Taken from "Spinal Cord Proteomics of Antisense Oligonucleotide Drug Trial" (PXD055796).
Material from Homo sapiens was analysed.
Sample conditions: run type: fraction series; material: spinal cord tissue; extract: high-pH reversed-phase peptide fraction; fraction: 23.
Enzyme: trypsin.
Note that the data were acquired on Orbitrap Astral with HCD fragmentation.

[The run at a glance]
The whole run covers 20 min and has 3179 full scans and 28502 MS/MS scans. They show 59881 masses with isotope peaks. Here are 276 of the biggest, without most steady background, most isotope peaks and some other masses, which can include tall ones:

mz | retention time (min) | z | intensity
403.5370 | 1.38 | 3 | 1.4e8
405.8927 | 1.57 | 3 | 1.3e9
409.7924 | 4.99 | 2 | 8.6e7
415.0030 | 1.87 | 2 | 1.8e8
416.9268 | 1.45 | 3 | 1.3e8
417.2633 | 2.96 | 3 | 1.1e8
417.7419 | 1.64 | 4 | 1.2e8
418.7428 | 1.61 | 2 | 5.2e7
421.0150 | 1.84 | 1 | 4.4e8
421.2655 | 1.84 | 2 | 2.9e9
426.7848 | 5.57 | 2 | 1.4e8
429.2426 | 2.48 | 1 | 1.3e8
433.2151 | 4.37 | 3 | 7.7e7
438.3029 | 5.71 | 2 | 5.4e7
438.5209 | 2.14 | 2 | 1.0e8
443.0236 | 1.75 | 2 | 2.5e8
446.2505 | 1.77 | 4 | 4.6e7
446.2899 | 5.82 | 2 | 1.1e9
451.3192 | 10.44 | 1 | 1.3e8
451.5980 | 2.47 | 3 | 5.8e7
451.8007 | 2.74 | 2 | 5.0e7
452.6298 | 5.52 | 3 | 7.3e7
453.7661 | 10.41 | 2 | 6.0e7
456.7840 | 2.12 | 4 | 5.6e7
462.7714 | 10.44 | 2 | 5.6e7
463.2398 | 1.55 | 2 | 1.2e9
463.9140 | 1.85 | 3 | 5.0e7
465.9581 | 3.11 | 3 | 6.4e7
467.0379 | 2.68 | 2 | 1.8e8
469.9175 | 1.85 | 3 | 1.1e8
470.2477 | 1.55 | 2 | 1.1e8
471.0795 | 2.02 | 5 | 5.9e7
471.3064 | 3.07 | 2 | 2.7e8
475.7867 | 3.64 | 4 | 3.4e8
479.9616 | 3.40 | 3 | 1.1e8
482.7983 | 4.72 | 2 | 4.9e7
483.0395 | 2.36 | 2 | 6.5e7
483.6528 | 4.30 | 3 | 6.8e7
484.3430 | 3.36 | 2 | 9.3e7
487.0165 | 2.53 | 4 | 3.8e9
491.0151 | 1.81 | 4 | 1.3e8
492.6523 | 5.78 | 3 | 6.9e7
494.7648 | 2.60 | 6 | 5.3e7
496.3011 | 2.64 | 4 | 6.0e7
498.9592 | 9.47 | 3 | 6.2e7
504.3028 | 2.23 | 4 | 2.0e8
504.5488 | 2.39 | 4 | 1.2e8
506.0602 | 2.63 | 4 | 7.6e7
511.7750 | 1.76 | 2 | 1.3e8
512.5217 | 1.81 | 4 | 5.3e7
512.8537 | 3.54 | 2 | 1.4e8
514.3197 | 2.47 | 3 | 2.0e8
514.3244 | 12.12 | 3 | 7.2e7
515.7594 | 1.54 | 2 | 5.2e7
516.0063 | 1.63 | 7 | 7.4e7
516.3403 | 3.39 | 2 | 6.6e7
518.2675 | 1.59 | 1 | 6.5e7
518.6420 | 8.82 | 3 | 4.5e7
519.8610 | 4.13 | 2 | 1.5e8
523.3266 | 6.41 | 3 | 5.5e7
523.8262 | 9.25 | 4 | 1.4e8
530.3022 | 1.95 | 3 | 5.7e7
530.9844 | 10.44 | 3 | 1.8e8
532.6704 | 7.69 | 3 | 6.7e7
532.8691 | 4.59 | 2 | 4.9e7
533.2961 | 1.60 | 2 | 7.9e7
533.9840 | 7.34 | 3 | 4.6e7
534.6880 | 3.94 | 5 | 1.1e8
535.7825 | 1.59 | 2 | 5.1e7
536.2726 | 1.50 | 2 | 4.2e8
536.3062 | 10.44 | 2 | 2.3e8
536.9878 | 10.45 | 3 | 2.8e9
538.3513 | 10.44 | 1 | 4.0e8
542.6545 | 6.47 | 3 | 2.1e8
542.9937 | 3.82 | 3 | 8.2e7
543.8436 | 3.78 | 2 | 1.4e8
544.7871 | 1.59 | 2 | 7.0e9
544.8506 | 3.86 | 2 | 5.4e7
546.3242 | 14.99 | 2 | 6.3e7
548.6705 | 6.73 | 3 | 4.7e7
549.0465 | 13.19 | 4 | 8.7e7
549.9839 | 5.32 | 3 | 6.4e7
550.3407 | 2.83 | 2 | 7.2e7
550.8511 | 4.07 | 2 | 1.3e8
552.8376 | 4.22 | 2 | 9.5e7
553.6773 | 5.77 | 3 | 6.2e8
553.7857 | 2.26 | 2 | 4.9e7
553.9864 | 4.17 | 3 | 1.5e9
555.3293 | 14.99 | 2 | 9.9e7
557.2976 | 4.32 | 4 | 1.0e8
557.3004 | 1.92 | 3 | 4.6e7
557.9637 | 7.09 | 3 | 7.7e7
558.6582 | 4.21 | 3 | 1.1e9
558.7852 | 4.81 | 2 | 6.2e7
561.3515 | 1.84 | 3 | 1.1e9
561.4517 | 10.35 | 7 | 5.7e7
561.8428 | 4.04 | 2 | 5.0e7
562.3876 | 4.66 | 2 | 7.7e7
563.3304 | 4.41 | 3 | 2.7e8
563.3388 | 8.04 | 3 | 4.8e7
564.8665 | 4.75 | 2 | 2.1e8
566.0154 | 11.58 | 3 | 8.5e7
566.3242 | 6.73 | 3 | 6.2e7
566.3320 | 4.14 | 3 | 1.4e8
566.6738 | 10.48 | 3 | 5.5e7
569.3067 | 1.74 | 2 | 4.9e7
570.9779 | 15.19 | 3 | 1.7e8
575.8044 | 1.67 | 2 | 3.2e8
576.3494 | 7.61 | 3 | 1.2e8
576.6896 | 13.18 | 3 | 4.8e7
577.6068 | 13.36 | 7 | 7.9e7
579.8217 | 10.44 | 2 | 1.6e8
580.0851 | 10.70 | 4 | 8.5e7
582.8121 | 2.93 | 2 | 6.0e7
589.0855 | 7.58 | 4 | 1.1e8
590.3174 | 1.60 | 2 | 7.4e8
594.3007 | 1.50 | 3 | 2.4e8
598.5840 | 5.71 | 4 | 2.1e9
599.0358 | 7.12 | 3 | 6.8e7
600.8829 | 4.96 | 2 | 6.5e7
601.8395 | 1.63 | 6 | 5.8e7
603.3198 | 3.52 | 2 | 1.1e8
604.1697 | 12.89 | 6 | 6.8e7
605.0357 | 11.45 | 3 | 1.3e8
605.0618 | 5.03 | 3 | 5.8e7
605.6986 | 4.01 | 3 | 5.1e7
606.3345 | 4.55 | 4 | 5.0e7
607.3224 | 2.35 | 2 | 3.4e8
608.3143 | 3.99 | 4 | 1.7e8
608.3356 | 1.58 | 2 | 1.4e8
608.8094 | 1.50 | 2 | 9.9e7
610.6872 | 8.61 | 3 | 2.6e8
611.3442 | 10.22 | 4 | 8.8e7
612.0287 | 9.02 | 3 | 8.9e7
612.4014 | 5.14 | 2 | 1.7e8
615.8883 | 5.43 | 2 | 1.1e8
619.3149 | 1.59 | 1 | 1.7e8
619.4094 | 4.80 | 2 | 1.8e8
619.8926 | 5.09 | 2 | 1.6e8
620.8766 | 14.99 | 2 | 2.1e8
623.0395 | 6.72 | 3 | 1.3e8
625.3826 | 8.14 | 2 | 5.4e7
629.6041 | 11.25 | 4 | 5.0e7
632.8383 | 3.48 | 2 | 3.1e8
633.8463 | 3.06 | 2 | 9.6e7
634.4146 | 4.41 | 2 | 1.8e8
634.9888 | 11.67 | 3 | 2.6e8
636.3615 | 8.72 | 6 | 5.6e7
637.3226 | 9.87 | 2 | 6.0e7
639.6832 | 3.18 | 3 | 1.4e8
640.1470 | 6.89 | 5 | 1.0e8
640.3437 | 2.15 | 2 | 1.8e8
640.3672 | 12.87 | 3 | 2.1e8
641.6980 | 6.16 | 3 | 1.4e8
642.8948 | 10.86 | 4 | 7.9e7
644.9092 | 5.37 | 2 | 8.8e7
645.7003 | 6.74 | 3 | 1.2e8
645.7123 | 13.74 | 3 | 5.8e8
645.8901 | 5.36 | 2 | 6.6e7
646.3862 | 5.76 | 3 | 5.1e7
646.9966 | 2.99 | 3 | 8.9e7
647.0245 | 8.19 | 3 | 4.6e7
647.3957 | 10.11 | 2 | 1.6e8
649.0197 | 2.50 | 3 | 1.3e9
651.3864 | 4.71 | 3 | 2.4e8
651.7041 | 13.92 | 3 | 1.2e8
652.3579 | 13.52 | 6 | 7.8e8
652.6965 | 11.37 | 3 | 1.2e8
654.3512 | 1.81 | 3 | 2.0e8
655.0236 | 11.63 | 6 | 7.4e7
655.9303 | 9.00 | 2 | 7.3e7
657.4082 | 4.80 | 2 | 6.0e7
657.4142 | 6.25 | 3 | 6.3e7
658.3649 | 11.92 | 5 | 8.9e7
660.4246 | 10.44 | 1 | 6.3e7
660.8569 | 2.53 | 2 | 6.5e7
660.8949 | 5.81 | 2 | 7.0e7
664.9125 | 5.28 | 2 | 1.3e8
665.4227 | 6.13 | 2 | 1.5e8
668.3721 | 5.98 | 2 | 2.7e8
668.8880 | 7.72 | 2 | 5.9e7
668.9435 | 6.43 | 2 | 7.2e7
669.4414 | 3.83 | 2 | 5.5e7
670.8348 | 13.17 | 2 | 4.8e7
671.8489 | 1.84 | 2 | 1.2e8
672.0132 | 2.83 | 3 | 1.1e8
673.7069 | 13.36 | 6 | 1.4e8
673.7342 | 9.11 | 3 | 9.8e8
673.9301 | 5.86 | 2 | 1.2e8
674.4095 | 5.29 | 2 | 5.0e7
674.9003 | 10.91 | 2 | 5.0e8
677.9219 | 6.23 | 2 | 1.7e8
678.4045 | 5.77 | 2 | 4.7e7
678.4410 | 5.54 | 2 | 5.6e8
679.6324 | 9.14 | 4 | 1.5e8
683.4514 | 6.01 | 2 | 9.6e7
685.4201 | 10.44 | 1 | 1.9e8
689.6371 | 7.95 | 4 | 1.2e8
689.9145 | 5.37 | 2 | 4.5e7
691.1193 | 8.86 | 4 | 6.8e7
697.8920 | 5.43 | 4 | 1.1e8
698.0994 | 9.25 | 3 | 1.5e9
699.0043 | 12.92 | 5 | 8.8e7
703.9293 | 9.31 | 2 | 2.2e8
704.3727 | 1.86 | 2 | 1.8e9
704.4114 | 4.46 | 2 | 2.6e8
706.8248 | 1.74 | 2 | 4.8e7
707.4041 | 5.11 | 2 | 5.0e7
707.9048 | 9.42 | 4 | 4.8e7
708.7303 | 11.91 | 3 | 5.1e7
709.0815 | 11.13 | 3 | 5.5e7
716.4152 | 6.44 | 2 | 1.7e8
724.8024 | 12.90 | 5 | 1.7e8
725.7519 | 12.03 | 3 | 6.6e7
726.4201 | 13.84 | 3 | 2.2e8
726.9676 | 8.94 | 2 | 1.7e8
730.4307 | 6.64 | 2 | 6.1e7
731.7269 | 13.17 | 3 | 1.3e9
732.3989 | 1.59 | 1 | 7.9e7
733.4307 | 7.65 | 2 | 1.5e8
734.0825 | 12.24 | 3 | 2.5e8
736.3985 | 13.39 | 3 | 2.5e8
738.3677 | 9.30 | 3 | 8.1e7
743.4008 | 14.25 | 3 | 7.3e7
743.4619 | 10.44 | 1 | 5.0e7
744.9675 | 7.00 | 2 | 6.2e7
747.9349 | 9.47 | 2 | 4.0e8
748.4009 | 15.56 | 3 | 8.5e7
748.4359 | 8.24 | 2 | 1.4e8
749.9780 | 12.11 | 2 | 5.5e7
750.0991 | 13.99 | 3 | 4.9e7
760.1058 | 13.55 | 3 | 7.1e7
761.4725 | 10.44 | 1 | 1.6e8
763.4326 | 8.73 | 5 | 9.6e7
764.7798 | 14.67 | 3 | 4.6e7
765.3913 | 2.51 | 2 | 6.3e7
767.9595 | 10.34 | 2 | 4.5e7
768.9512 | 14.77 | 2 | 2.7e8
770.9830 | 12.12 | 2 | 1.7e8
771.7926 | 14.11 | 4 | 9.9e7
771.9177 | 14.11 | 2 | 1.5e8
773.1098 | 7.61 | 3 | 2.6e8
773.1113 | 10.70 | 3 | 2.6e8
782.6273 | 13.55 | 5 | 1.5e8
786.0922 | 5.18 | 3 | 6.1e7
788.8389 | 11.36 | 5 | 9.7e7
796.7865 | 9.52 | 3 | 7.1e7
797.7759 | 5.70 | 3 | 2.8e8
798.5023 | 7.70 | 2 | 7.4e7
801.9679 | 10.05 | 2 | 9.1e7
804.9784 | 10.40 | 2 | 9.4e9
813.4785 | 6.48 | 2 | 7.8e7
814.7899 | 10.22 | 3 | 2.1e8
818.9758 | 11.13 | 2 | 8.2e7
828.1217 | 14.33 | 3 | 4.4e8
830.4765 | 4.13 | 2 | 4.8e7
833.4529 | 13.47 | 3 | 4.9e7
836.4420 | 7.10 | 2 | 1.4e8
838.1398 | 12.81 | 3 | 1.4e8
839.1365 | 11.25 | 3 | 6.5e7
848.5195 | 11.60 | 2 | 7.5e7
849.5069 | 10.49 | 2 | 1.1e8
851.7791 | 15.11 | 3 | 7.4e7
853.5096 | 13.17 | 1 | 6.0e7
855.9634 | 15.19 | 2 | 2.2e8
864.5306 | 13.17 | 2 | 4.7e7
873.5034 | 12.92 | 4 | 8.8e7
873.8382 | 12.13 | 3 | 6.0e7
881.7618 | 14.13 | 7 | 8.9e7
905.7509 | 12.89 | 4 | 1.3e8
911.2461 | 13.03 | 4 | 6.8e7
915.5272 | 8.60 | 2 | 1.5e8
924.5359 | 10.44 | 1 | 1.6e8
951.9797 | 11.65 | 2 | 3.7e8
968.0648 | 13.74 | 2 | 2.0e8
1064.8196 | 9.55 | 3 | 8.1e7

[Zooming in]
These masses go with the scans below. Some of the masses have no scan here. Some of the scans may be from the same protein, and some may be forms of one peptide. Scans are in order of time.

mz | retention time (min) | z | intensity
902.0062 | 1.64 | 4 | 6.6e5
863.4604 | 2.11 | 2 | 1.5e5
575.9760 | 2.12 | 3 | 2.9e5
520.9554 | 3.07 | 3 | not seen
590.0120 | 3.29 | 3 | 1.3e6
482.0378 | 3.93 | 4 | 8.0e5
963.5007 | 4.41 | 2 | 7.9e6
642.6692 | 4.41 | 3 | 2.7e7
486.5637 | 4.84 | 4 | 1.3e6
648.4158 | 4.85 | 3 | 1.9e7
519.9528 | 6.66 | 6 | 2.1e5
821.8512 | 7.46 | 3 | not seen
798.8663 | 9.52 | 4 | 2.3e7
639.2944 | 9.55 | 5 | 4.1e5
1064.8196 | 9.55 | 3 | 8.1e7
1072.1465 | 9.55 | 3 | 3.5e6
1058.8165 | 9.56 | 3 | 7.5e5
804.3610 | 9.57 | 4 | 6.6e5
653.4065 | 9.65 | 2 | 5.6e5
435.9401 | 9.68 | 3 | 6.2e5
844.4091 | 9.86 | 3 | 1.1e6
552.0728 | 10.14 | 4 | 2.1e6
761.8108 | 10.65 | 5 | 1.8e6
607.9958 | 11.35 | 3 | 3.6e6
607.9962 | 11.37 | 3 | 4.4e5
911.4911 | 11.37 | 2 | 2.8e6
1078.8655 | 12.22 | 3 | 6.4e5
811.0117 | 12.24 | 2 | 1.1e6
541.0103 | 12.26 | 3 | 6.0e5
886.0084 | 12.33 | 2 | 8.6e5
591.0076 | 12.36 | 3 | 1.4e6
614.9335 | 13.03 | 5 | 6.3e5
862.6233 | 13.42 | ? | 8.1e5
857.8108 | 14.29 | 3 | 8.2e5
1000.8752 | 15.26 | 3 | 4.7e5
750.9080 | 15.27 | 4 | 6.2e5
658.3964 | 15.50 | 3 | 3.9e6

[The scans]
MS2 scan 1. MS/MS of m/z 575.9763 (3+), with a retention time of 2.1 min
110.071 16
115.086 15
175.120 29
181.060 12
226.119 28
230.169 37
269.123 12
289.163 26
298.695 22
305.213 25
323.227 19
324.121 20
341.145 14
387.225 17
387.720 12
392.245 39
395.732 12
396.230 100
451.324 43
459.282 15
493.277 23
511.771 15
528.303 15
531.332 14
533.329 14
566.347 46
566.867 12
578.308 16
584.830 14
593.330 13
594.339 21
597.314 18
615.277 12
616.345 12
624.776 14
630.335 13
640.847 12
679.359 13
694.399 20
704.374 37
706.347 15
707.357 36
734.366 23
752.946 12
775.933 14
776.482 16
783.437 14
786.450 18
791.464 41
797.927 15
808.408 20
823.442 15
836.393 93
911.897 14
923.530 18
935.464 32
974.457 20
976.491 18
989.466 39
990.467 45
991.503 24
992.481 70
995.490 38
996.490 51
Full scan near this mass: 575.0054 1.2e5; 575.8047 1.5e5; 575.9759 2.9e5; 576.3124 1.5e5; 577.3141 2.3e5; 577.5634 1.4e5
Explained peaks:
305.213  whole tag
341.145  int(PQD)
387.225  y4-H2O++
387.720  y4-NH3++
392.245  b1
396.230  y4++
451.324  y1
566.347  y2
578.308  b3
679.359  a4
694.399  y3
707.357  b4
791.464  y4
836.393  b5
935.464  b6
Ranked matches:
- (tmtpro)-SEGEEVPQDK(tmtpro) (0.99)
Source protein: Apoptosis-inducing factor 1, mitochondrial (AIFM1, O95831)

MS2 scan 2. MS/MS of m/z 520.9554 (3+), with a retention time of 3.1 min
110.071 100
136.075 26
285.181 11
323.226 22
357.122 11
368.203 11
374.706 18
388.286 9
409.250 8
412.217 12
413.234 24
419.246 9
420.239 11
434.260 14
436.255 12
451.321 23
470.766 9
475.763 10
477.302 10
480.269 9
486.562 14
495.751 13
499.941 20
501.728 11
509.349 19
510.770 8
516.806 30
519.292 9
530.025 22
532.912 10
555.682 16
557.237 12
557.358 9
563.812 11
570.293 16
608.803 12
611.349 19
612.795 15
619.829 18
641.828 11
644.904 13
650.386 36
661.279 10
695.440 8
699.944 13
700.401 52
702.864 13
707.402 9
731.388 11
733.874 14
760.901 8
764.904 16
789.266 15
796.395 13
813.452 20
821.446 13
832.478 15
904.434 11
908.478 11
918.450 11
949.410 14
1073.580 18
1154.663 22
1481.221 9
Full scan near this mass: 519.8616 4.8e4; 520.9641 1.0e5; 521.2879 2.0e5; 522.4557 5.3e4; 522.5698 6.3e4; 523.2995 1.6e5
Explained peaks:
110.071  imm(H)
136.075  imm(Y)
374.706  y3++
436.255  b1
451.321  y1
475.763  b5++
519.292  b2-H2O
611.349  y2
650.386  b3
731.388  y3-NH3
813.452  b4
Ranked matches:
- (tmtpro)-MTLYHC(cam)K(tmtpro) (0.98)
Source protein: Ribonuclease 4 (RNASE4, P34096)

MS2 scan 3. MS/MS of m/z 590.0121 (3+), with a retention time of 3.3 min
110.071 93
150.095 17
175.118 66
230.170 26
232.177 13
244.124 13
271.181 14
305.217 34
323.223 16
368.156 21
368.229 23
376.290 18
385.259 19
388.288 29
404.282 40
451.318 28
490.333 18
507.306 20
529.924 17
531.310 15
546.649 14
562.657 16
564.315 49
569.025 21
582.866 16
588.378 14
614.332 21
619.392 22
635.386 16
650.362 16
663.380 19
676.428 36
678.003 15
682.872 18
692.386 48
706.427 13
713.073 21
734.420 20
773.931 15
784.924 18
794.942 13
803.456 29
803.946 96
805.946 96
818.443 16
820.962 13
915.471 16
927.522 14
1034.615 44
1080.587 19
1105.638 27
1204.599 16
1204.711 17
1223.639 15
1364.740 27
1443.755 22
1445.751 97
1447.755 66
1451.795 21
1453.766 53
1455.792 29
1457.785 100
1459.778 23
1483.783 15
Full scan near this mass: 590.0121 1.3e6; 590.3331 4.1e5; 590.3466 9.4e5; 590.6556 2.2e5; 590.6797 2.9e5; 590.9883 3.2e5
Explained peaks:
175.118  y1
271.181  y2-NH3
368.229  y3-NH3
376.290  a1
385.259  y3
404.282  b1
564.315  b2
635.386  a3
650.362  int(C(cam)GK(tmtpro))
663.380  b3
682.872  y9++
692.386  b7++
706.427  a4
734.420  b4
1034.615  y6
1105.638  y7
1204.711  y8
1364.740  y9
Ranked matches:
- (tmtpro)-VC(cam)VAC(cam)GK(tmtpro)PIR (0.99)
Source protein: PDZ and LIM domain protein 5 (PDLIM5, Q96HC4)

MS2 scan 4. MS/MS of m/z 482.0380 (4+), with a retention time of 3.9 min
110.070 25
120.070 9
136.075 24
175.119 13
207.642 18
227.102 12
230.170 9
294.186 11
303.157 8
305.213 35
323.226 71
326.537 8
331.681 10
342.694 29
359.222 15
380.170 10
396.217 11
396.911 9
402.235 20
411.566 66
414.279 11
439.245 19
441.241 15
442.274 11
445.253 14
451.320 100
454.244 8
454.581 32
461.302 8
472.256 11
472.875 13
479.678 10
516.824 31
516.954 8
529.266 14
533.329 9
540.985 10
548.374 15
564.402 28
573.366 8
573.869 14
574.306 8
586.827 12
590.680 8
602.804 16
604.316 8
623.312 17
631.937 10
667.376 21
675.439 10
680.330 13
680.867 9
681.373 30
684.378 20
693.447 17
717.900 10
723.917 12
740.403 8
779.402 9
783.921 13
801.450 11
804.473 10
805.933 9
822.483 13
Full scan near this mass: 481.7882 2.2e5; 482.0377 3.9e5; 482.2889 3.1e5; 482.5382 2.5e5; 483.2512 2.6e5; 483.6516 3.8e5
Explained peaks:
305.213  whole tag
451.320  y1
516.824  y6++
548.374  y2
573.366  y7++
573.869  y7++ iso1
623.312  b3
680.330  b4
779.402  b5
Ranked matches:
- (tmtpro)-GC(cam)TGVITLNRPK(tmtpro) isolated at M+1 (0.99)
Source protein: 3-hydroxyisobutyryl-CoA hydrolase, mitochondrial (HIBCH, Q6NVY1)

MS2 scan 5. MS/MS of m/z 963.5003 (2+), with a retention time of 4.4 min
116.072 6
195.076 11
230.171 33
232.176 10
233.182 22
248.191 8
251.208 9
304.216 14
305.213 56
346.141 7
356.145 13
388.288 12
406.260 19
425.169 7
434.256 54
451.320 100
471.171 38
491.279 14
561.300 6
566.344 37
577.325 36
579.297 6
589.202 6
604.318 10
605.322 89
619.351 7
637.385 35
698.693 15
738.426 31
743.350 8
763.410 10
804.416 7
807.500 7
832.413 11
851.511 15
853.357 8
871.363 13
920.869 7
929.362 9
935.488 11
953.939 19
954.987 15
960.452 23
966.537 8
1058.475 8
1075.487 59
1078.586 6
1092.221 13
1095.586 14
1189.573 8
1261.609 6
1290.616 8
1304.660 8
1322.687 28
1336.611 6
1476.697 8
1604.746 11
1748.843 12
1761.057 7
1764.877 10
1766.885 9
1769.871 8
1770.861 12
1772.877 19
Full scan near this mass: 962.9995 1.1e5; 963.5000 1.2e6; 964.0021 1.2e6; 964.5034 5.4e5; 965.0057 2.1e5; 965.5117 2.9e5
Explained peaks:
305.213  whole tag
356.145  int(PEE)
406.260  a1
434.256  b1
451.320  y1
471.171  int(PEED)
491.279  b2
566.344  y2
577.325  a3
605.322  b3
637.385  y3
738.426  y4
851.511  y5
954.987  parent-NH3++
960.452  b6
966.537  y6
1058.475  b7-NH3
1075.487  b7
1095.586  y7
1304.660  y9-NH3
Ranked matches:
- (tmtpro)-EGNPEEDLTADK(tmtpro) (0.99)
Source protein: Macrophage-capping protein (CAPG, P40121)

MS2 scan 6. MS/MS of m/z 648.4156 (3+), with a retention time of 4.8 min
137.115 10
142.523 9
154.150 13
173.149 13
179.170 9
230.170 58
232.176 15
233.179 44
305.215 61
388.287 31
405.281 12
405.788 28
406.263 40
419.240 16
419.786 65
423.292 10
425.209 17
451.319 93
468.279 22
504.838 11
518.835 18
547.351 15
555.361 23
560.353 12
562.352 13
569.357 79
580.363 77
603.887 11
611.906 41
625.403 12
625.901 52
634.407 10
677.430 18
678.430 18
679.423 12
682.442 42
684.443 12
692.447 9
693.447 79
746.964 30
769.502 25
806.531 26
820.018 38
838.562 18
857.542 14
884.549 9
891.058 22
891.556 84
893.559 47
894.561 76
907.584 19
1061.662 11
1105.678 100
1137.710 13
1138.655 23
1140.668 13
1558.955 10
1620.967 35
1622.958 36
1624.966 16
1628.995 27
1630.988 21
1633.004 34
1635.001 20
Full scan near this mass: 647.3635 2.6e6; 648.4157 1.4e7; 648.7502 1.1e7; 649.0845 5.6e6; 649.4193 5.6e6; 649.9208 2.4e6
Explained peaks:
305.215  whole tag
406.263  b1
419.786  b2++
451.319  y1
518.835  b4++
560.353  b5-H2O++
562.352  y2-H2O
569.357  b5++
580.363  y2
625.901  b6++
682.442  b7++
693.447  y3
746.964  b8++
806.531  y4
838.562  b2
907.584  y5
1105.678  y7
1137.710  b5
Ranked matches:
- (tmtpro)-TK(tmtpro)PTTIIEK(tmtpro) (0.99)
Source protein: Fatty acid-binding protein, heart (FABP3, P05413)

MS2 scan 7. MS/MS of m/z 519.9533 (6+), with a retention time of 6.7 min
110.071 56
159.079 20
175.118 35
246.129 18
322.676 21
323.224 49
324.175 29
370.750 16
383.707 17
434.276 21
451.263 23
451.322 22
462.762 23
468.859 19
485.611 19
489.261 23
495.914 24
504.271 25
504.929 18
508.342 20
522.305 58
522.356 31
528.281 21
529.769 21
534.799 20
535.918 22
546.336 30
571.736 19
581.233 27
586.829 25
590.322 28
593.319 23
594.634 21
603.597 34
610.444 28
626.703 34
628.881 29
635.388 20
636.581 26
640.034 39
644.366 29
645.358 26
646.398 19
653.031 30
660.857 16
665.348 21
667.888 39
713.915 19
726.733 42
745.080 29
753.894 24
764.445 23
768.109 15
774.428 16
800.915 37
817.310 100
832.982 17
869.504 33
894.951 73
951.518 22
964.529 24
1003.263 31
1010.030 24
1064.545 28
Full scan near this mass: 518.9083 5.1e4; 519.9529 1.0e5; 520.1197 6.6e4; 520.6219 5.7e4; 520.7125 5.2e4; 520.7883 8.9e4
Explained peaks:
110.071  imm(H)
175.118  y1
451.263  y3
522.305  y4
635.388  y5
646.398  b9++
726.733  b17+++
764.445  b11++
832.982  b12++
Ranked matches:
- (tmtpro)-PIHTTILNPHVHVIGEDAAC(cam)IAYIR (0.50)
Source protein: Calcium/calmodulin-dependent protein kinase type II subunit beta (CAMK2B, Q13554) (or a close relative), if the peptide is right

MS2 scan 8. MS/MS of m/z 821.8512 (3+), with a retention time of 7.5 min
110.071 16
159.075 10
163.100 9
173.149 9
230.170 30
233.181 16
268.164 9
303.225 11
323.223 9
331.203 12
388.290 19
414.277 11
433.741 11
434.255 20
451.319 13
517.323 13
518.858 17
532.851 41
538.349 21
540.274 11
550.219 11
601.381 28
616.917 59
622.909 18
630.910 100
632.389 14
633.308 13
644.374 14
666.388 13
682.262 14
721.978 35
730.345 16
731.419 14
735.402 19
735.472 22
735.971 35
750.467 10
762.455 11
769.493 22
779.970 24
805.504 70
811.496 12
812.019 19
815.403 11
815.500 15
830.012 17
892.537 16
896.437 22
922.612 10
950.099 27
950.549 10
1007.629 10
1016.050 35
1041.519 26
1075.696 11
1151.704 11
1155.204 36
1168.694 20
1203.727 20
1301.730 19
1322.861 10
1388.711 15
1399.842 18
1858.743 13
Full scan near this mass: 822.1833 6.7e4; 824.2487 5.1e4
Explained peaks:
268.164  int(PAV)
434.255  b1
451.319  y1
532.851  b4++
538.349  y2
630.910  b6++
632.389  b3
735.971  b8++
805.504  y5
830.012  b10++
892.537  y6
1203.727  y9
1399.842  y11
Ranked matches:
- (tmtpro)-EVVK(tmtpro)PVPITSPAVSK(tmtpro) (0.99)
Source protein: PDZ and LIM domain protein 5 (PDLIM5, Q96HC4)

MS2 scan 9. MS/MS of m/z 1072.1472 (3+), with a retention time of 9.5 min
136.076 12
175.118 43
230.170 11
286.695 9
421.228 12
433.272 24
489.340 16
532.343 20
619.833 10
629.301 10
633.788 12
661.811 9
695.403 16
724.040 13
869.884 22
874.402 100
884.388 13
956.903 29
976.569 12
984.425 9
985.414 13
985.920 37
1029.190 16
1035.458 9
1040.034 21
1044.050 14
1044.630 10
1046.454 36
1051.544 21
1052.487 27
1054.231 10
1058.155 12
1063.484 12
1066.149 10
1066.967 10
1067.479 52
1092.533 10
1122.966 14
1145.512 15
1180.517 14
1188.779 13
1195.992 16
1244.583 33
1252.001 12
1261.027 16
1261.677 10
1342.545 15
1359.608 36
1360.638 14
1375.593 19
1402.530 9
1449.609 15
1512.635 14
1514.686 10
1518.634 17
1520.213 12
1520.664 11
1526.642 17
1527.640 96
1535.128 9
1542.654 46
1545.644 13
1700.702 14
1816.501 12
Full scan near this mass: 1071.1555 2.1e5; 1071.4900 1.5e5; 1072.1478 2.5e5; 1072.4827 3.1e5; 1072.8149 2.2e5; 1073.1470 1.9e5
Explained peaks:
136.076  imm(Y)
175.118  y1
433.272  b1
532.343  b2
629.301  y4
695.403  b3
869.884  y15++
874.402  y7
956.903  y17++
985.414  y18++
1046.454  y9
1066.149  parent-H2O+++
1066.967  y19++
1122.966  y20-NH3++
1145.512  y10
1195.992  y21++
1244.583  y11
1252.001  y22-NH3++
1359.608  y12
Ranked matches:
- (tmtpro)-QVYEEEYGSSLEDDVVGDTSGYYQR + a sodium ion in place of a proton (+21.982 Da) (site open) (0.90)
Source protein: Annexin A5 (ANXA5, P08758)

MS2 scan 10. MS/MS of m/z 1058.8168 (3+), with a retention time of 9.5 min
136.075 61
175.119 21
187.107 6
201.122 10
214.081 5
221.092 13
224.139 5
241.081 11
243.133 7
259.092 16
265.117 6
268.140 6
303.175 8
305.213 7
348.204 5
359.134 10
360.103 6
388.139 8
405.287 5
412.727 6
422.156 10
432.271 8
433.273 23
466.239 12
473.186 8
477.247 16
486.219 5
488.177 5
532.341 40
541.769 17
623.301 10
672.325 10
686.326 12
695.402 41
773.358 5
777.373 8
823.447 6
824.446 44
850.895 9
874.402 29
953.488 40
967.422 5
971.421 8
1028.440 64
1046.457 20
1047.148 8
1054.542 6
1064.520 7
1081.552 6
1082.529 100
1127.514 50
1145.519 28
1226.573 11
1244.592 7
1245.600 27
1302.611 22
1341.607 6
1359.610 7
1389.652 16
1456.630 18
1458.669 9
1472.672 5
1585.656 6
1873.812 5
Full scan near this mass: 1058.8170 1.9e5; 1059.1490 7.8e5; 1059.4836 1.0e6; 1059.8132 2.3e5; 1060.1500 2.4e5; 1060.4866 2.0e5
Explained peaks: no ion series assigned
Ranked matches: unassigned

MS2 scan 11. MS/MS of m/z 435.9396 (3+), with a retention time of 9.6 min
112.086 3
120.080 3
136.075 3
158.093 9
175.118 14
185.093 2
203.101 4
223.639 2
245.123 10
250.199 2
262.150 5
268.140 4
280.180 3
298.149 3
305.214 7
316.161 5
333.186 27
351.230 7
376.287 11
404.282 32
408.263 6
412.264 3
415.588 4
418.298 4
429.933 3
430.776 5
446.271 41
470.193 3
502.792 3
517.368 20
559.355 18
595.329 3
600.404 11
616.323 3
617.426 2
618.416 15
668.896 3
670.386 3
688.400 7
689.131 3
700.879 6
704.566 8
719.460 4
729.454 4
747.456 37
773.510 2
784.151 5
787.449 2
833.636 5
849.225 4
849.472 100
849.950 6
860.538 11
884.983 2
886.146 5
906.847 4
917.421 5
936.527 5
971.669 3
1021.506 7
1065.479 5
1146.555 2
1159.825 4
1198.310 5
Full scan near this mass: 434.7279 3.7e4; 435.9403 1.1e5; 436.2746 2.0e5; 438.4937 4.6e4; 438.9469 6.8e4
Explained peaks:
112.086  imm(R-NH3)
158.093  y1-NH3
175.118  y1
223.639  y4++
245.123  y2-NH3
262.150  y2
280.180  y5++
305.214  whole tag
316.161  y3-NH3
333.186  y3
376.287  a1
404.282  b1
429.933  parent-H2O+++
446.271  y4
517.368  b2
559.355  y5
600.404  b3-H2O
618.416  b3
670.386  y6-H2O
688.400  y6
719.460  a4
747.456  b4
860.538  b5
Ranked matches:
- (tmtpro)-VLTEIIASR (0.99)
Source protein: Annexin A5 (ANXA5, P08758)

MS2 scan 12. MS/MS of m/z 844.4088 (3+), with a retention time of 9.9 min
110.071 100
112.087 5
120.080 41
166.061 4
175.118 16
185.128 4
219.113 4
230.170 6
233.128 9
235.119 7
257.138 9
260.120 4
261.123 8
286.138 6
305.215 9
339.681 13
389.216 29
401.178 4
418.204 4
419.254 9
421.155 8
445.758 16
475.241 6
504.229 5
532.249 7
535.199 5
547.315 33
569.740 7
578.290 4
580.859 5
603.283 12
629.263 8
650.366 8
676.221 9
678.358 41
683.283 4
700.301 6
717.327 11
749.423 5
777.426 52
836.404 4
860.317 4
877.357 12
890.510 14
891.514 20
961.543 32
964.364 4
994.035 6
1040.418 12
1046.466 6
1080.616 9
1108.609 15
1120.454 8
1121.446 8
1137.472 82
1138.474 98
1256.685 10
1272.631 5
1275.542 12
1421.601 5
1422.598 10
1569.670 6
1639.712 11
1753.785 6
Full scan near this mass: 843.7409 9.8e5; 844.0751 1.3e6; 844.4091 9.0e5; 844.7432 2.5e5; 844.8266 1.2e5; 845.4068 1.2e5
Explained peaks: no ion series assigned
Ranked matches: no peptide assigned

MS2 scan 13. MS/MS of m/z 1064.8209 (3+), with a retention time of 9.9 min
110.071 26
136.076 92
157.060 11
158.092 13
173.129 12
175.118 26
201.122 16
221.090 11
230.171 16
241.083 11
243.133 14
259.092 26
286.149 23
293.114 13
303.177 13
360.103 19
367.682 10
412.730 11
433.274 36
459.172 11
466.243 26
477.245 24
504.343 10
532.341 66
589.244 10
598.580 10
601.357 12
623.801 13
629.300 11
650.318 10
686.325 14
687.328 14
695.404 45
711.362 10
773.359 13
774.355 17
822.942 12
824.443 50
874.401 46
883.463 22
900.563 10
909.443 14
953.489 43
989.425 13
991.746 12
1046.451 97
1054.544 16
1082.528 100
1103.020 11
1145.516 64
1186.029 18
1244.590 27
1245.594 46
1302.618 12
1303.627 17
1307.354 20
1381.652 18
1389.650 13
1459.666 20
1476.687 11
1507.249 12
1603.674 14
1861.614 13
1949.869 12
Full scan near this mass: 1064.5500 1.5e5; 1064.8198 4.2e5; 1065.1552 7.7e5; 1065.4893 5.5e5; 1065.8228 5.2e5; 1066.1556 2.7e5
Relative to scan 9, the neutral mass is about 21.98 Da lighter. Shared peaks include scan 9's b2, b3, y1, y4, y7, y9, y10 and y11.
Explained peaks:
136.076  imm(Y)
158.092  y1-NH3
173.129  int(SL-CO)
175.118  y1
201.122  int(SL)
221.090  int(YG)
241.083  int(EE-H2O)
243.133  int(LE)
259.092  int(EE)
286.149  y2-NH3
293.114  int(YE)
303.177  y2
360.103  int(EDD)
433.274  b1
459.172  int(EDDV)
466.243  y3
504.343  a2
532.341  b2
629.300  y4
686.325  y5
695.404  b3
773.359  y6
824.443  b4
874.401  y7
953.489  b5
989.425  y8
1046.451  y9
1082.528  b6
1145.516  y10
1244.590  y11
1245.594  b7
1302.618  b8
1303.627  b8 iso1
1389.650  b9
1459.666  b10-NH3
1476.687  b10
1603.674  y14
Ranked matches:
- (tmtpro)-QVYEEEYGSSLEDDVVGDTSGYYQR (0.99)
Source protein: Annexin A5 (ANXA5, P08758)

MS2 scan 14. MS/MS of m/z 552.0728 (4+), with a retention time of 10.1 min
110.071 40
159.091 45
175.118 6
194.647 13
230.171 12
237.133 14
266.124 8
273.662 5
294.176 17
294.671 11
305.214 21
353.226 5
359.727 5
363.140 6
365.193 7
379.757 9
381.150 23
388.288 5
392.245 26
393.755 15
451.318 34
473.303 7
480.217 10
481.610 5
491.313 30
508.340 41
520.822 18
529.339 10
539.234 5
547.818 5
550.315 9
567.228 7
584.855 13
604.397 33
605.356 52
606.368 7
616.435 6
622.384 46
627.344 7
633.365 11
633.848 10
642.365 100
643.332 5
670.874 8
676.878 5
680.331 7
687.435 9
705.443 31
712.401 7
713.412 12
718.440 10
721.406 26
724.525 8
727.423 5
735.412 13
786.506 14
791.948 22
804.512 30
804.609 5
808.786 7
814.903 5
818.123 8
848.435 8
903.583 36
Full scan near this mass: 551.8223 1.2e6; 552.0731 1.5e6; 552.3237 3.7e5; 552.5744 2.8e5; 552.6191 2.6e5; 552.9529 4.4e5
Explained peaks: no ion series assigned
Ranked matches: no peptide assigned

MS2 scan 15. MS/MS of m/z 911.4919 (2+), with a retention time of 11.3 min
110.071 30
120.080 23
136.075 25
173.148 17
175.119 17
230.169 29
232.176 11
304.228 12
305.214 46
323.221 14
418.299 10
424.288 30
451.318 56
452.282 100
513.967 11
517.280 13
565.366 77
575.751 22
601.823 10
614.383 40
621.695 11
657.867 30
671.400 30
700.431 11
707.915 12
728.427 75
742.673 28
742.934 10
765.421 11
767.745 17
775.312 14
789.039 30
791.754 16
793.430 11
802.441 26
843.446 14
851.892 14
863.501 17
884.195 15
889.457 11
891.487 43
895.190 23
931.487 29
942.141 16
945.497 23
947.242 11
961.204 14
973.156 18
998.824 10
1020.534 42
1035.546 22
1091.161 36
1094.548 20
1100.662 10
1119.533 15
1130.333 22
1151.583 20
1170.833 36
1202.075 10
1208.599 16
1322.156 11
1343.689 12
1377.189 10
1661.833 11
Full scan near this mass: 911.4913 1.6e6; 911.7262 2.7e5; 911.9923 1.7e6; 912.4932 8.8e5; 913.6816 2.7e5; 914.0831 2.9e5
Explained peaks:
120.080  imm(F)
136.075  imm(Y)
305.214  whole tag
424.288  a1
451.318  y1
452.282  b1
565.366  b2
614.383  y2
671.400  y3
700.431  a3
728.427  b3
802.441  y4
863.501  a4
891.487  b4
931.487  y5
1020.534  b5
1094.548  y6
1151.583  b6
1208.599  b7
Ranked matches:
- (tmtpro)-FLYYEMGYK(tmtpro) (0.99)
Source protein: Glycerol-3-phosphate dehydrogenase, mitochondrial (GPD2, P43304)

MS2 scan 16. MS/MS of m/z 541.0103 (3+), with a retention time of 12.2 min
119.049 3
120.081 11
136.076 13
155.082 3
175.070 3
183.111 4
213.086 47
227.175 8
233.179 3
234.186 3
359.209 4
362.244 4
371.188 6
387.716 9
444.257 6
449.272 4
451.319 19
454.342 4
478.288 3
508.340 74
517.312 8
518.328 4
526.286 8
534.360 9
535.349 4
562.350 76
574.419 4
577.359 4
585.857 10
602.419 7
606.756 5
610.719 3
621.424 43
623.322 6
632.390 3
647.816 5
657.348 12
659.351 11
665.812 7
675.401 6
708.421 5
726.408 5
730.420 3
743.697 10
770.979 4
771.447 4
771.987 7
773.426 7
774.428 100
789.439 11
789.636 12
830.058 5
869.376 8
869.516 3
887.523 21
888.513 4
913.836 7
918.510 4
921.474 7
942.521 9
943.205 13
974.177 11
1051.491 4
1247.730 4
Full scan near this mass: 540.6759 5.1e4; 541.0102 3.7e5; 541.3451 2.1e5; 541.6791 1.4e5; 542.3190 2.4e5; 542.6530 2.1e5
Explained peaks:
213.086  int(PD)
227.175  int(LI)
451.319  y1
508.340  y2
534.360  a3
562.350  b3
621.424  y3
774.428  b5
Ranked matches:
- (tmtpro)-SGLPDLILGK(tmtpro) (0.99)
Source protein: Epidermal growth factor receptor substrate 15 (EPS15, P42566)

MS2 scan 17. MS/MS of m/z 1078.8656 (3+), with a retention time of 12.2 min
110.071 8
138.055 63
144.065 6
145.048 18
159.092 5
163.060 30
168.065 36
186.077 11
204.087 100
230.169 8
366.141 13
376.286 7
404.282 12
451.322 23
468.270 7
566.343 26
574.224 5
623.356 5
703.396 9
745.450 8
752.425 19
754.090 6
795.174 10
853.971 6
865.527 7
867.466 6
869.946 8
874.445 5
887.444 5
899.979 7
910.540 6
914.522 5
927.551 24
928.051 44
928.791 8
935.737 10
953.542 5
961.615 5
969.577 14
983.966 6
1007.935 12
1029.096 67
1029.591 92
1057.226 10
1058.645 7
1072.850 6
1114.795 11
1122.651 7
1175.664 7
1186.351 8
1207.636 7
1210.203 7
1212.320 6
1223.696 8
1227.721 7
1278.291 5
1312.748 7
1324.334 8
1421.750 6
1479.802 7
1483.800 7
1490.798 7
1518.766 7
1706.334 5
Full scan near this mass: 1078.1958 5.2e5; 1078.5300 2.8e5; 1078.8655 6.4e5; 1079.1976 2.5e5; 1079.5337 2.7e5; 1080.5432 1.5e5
Explained peaks:
138.055  HexNAc fragment
144.065  HexNAc fragment
159.092  imm(W)
168.065  HexNAc-2H2O
186.077  HexNAc-H2O
204.087  HexNAc
366.141  HexHexNAc
376.286  a1
404.282  b1
451.322  y1
468.270  y5-NH3++
566.343  y2
752.425  y3
754.090  Y2+++
865.527  y4
927.551  Y0++
928.051  Y0++ iso1
1029.096  Y1++
1029.591  Y1++ iso1
1122.651  y7
1223.696  y8
Ranked matches:
- (tmtpro)-VN(HexNAc2Hex6)LTLGSIWDK(tmtpro) isolated at M+2 (0.90)
Source protein: Isoform 2 of Neutral alpha-glucosidase AB (GANAB, Q14697-2)

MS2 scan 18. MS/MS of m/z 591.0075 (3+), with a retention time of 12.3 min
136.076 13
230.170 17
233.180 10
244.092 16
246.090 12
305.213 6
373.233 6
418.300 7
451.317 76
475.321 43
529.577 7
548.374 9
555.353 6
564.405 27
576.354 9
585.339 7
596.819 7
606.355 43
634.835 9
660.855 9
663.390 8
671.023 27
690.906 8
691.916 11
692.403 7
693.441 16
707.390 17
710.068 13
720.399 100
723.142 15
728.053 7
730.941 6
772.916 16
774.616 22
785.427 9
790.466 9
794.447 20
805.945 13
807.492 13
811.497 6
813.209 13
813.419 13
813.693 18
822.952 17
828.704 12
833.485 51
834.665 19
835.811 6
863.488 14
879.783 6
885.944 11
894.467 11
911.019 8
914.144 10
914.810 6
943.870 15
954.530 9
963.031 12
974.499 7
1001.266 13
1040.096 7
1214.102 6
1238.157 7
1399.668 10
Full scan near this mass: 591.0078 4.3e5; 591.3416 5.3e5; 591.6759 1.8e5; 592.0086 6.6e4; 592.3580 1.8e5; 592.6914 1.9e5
Explained peaks:
305.213  whole tag
418.300  b1
451.317  y1
475.321  b2
564.405  y2
585.339  parent-NH3+++
606.355  b3
692.403  a4
693.441  y3
720.399  b4
790.466  y4-NH3
807.492  y4
833.485  b5
Ranked matches:
- (tmtpro)-LGMNLMNELK(tmtpro) (0.99)
Source protein: Tumor protein D53 (TPD52L1, Q16890)

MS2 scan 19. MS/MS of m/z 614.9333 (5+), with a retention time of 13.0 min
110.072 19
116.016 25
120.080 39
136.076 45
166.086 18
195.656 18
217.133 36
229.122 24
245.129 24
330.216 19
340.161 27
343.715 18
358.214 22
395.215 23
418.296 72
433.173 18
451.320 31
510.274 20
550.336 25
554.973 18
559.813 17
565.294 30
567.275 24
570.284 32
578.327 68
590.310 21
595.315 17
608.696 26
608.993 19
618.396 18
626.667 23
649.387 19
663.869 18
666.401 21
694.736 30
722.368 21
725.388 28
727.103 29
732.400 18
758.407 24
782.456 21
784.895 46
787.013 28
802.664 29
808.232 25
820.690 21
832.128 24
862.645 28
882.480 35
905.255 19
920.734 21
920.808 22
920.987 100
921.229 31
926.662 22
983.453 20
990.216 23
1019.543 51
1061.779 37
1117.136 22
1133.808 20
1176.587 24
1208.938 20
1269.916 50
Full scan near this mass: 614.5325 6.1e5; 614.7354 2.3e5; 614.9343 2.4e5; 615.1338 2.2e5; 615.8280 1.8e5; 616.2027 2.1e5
Explained peaks:
110.072  imm(H)
120.080  imm(F)
136.076  imm(Y)
340.161  int(PGGQ)
358.214  int(LPF)
418.296  b1
451.320  y1
510.274  y6++
550.336  a2
559.813  y7++
578.327  b2
649.387  y3-NH3
666.401  y3
732.400  b4
784.895  y11++
882.480  y5
1019.543  y6
Ranked matches:
- (tmtpro)-LC(cam)PGGQLPFLLYGTEVHTDTNK(tmtpro) isolated at M+2 (0.90)
Source protein: Chloride intracellular channel protein 1 (CLIC1, O00299)

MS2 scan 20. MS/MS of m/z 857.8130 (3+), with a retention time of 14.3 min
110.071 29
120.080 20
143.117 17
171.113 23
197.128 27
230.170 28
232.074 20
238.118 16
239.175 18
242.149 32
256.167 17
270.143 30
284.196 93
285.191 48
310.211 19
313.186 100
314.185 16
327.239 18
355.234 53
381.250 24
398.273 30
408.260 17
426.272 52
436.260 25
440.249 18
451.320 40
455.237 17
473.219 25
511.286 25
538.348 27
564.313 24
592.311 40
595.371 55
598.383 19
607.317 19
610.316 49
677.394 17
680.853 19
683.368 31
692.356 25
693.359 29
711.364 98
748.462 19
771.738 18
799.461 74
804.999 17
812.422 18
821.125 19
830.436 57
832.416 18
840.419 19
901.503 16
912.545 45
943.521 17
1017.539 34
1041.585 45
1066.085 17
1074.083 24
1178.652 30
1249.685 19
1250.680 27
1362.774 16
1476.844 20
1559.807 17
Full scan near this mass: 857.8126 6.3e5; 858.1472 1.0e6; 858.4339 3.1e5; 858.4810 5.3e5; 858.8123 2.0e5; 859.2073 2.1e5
Explained peaks:
110.071  imm(H)
120.080  imm(F)
143.117  a2
171.113  b2
256.167  int(IAA)
270.143  int(PTA)
284.196  b3
327.239  a4
355.234  b4
398.273  a5
408.260  b5-H2O
426.272  b5
451.320  y1
538.348  y2
595.371  y3
799.461  y5
830.436  b17++
901.503  y15++
912.545  y6
1017.539  b21++
1041.585  y7
1178.652  y8
1249.685  y9
1250.680  y9 iso1
1362.774  y10
Ranked matches:
- GLIAAIC(cam)AGPTALLAHEIGFGSK(tmtpro) (0.99)
Source protein: Parkinson disease protein 7 (PARK7, Q99497)

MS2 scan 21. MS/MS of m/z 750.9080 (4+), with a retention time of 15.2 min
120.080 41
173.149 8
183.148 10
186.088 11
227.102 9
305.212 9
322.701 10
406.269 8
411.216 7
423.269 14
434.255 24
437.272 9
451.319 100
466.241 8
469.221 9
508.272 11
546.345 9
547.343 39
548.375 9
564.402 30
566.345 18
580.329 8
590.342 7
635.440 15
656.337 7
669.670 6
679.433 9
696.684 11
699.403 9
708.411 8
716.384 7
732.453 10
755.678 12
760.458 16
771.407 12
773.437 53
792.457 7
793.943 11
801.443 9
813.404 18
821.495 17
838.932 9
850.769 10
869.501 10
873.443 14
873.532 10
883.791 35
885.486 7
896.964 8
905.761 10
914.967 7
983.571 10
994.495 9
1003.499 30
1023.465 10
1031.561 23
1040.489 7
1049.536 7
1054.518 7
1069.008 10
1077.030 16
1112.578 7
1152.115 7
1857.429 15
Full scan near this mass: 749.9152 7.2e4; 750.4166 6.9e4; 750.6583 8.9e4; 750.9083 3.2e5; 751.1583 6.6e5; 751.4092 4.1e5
Explained peaks:
120.080  imm(F)
186.088  int(NA)
227.102  int(PE)
305.212  whole tag
434.255  b1
451.319  y1
547.343  b2
564.402  y2
635.440  y3
732.453  y4-NH3
773.437  b4
983.571  b6
994.495  b14-H2O++
1003.499  b14++
1077.030  b15++
Ranked matches:
- (tmtpro)-ELPEPLFTFNHFNDFVNAIK(tmtpro) (0.90)
Source protein: Rho GTPase-activating protein 12 (ARHGAP12, Q8IWW6)

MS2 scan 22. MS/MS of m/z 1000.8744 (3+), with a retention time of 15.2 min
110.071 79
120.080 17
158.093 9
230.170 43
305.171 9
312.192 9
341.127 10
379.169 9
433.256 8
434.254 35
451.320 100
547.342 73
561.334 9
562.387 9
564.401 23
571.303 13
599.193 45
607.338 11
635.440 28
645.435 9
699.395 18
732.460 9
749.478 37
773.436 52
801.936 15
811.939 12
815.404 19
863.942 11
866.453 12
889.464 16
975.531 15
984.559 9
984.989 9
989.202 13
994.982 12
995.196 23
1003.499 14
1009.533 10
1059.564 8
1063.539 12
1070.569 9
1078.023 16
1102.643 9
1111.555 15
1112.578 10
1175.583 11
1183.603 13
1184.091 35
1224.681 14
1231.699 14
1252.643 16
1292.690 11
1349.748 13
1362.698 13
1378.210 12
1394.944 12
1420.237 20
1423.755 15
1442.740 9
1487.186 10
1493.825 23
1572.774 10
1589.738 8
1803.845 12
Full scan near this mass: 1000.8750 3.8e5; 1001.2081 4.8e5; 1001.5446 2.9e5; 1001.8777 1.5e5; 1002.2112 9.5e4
The same neutral mass as scan 21, at another charge and at about the same time. Recurring here: scan 21's b1, b2, b4, b14++, y1, y2 and y3.
Explained peaks:
110.071  imm(H)
120.080  imm(F)
434.254  b1
451.320  y1
547.342  b2
564.401  y2
635.440  y3
732.460  y4-NH3
749.478  y4
773.436  b4
811.939  y11++
994.982  b14-NH3++
995.196  parent-NH3+++
1003.499  b14++
1009.533  y14++
1183.603  b17++
1224.681  y8
1231.699  b8
Ranked matches:
- (tmtpro)-ELPEPLFTFNHFNDFVNAIK(tmtpro) (0.99)
Source protein: Rho GTPase-activating protein 12 (ARHGAP12, Q8IWW6)

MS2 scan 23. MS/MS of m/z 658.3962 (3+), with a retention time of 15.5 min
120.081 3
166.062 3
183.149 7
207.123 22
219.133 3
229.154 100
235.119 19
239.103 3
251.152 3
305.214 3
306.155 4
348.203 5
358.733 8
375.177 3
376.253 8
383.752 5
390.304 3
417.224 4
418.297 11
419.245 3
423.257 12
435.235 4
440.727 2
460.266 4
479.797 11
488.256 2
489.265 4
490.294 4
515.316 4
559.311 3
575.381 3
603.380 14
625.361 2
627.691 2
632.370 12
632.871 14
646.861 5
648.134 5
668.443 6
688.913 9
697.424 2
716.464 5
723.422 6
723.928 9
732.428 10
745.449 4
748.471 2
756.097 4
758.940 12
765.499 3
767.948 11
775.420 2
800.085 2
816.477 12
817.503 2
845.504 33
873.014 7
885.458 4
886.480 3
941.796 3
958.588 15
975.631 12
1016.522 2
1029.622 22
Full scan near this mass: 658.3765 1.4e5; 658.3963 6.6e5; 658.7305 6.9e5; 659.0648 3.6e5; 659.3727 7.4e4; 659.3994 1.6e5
Explained peaks:
207.123  int(PH-CO)
229.154  y2
235.119  int(PH)
251.152  int(HL)
305.214  whole tag
306.155  int(APH)
348.203  int(PHL)
376.253  b1
435.235  int(PHLS)
490.294  b2
575.381  a3
603.380  b3
632.370  b9++
632.871  b9++ iso1
688.913  b10++
716.464  b4
723.422  b11-H2O++
723.928  b11-NH3++
732.428  b11++
758.940  b12-H2O++
767.948  b12++
816.477  b13++
845.504  b5
873.014  b14++
958.588  b6
1029.622  b7
Ranked matches:
- (tmtpro)-ANLLEIAPHLSAPLPI (0.99)
Source protein: Glycerol-3-phosphate dehydrogenase, mitochondrial (GPD2, P43304)

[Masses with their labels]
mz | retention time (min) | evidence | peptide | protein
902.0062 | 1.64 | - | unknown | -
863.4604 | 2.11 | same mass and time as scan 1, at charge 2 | (tmtpro)-SEGEEVPQDK(tmtpro) | AIFM1
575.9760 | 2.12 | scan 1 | (tmtpro)-SEGEEVPQDK(tmtpro) | AIFM1
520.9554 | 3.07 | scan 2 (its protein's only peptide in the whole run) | (tmtpro)-MTLYHC(cam)K(tmtpro) | RNASE4 (rests on one peptide)
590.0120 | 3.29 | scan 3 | (tmtpro)-VC(cam)VAC(cam)GK(tmtpro)PIR | PDLIM5
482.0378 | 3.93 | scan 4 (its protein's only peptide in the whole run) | (tmtpro)-GC(cam)TGVITLNRPK(tmtpro) isolated at M+1 | HIBCH (rests on one peptide)
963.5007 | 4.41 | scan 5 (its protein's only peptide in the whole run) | (tmtpro)-EGNPEEDLTADK(tmtpro) | CAPG (rests on one peptide)
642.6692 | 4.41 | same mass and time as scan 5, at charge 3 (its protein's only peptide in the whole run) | (tmtpro)-EGNPEEDLTADK(tmtpro) | CAPG (rests on one peptide)
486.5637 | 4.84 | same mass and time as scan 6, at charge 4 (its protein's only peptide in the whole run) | (tmtpro)-TK(tmtpro)PTTIIEK(tmtpro) | FABP3 (rests on one peptide)
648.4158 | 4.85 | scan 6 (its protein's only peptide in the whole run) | (tmtpro)-TK(tmtpro)PTTIIEK(tmtpro) | FABP3 (rests on one peptide)
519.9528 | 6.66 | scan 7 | (tmtpro)-PIHTTILNPHVHVIGEDAAC(cam)IAYIR (uncertain) | CAMK2B (or a close relative), if the peptide is right
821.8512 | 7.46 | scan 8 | (tmtpro)-EVVK(tmtpro)PVPITSPAVSK(tmtpro) | PDLIM5
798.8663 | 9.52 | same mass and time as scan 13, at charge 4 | (tmtpro)-QVYEEEYGSSLEDDVVGDTSGYYQR | ANXA5
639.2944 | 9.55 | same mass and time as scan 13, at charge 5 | (tmtpro)-QVYEEEYGSSLEDDVVGDTSGYYQR | ANXA5
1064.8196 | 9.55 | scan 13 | (tmtpro)-QVYEEEYGSSLEDDVVGDTSGYYQR | ANXA5
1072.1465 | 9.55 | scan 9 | (tmtpro)-QVYEEEYGSSLEDDVVGDTSGYYQR with a sodium ion in place of a proton (+21.982 Da); the site is not settled | ANXA5
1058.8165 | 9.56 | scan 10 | unknown | -
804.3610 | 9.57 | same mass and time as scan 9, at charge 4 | (tmtpro)-QVYEEEYGSSLEDDVVGDTSGYYQR and a sodium ion in place of a proton (+21.982 Da), position not fixed by the fragments | ANXA5
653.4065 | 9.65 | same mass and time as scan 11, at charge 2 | (tmtpro)-VLTEIIASR | ANXA5
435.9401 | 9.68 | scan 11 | (tmtpro)-VLTEIIASR | ANXA5
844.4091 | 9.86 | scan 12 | unknown | -
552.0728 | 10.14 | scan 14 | unknown | -
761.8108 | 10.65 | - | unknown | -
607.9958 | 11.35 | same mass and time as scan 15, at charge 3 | (tmtpro)-FLYYEMGYK(tmtpro) | GPD2
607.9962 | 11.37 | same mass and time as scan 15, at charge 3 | (tmtpro)-FLYYEMGYK(tmtpro) | GPD2
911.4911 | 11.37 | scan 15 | (tmtpro)-FLYYEMGYK(tmtpro) | GPD2
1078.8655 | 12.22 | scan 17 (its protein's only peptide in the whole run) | (tmtpro)-VN(HexNAc2Hex6)LTLGSIWDK(tmtpro) isolated at M+2 | GANAB (rests on one peptide)
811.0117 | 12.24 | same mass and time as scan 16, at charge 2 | (tmtpro)-SGLPDLILGK(tmtpro) | EPS15
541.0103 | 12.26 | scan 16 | (tmtpro)-SGLPDLILGK(tmtpro) | EPS15
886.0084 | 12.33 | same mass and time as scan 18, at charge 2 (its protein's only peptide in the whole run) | (tmtpro)-LGMNLMNELK(tmtpro) | TPD52L1 (rests on one peptide)
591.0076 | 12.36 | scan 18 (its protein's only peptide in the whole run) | (tmtpro)-LGMNLMNELK(tmtpro) | TPD52L1 (rests on one peptide)
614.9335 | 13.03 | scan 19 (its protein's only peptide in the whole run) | (tmtpro)-LC(cam)PGGQLPFLLYGTEVHTDTNK(tmtpro) isolated at M+2 | CLIC1 (rests on one peptide)
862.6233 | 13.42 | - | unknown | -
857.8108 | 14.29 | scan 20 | GLIAAIC(cam)AGPTALLAHEIGFGSK(tmtpro) | PARK7
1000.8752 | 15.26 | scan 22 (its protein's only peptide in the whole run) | (tmtpro)-ELPEPLFTFNHFNDFVNAIK(tmtpro) | ARHGAP12 (rests on one peptide)
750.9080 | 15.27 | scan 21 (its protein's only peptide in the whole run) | (tmtpro)-ELPEPLFTFNHFNDFVNAIK(tmtpro) | ARHGAP12 (rests on one peptide)
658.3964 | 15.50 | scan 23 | (tmtpro)-ANLLEIAPHLSAPLPI | GPD2

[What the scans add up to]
- Scans 3 and 8: 2 peptides of PDZ and LIM domain protein 5 (PDLIM5, Q96HC4). These scans cover residues 102-116 and 504-513 of its 596 residues.
- Scans 9, 11 and 13: 2 peptides of Annexin A5 (ANXA5, P08758). These scans cover residues 109-117 and 127-151 of its 320 residues.
- Scans 15 and 23: 2 peptides of Glycerol-3-phosphate dehydrogenase, mitochondrial (GPD2, P43304). These scans cover residues 145-160 and 598-606 of its 727 residues.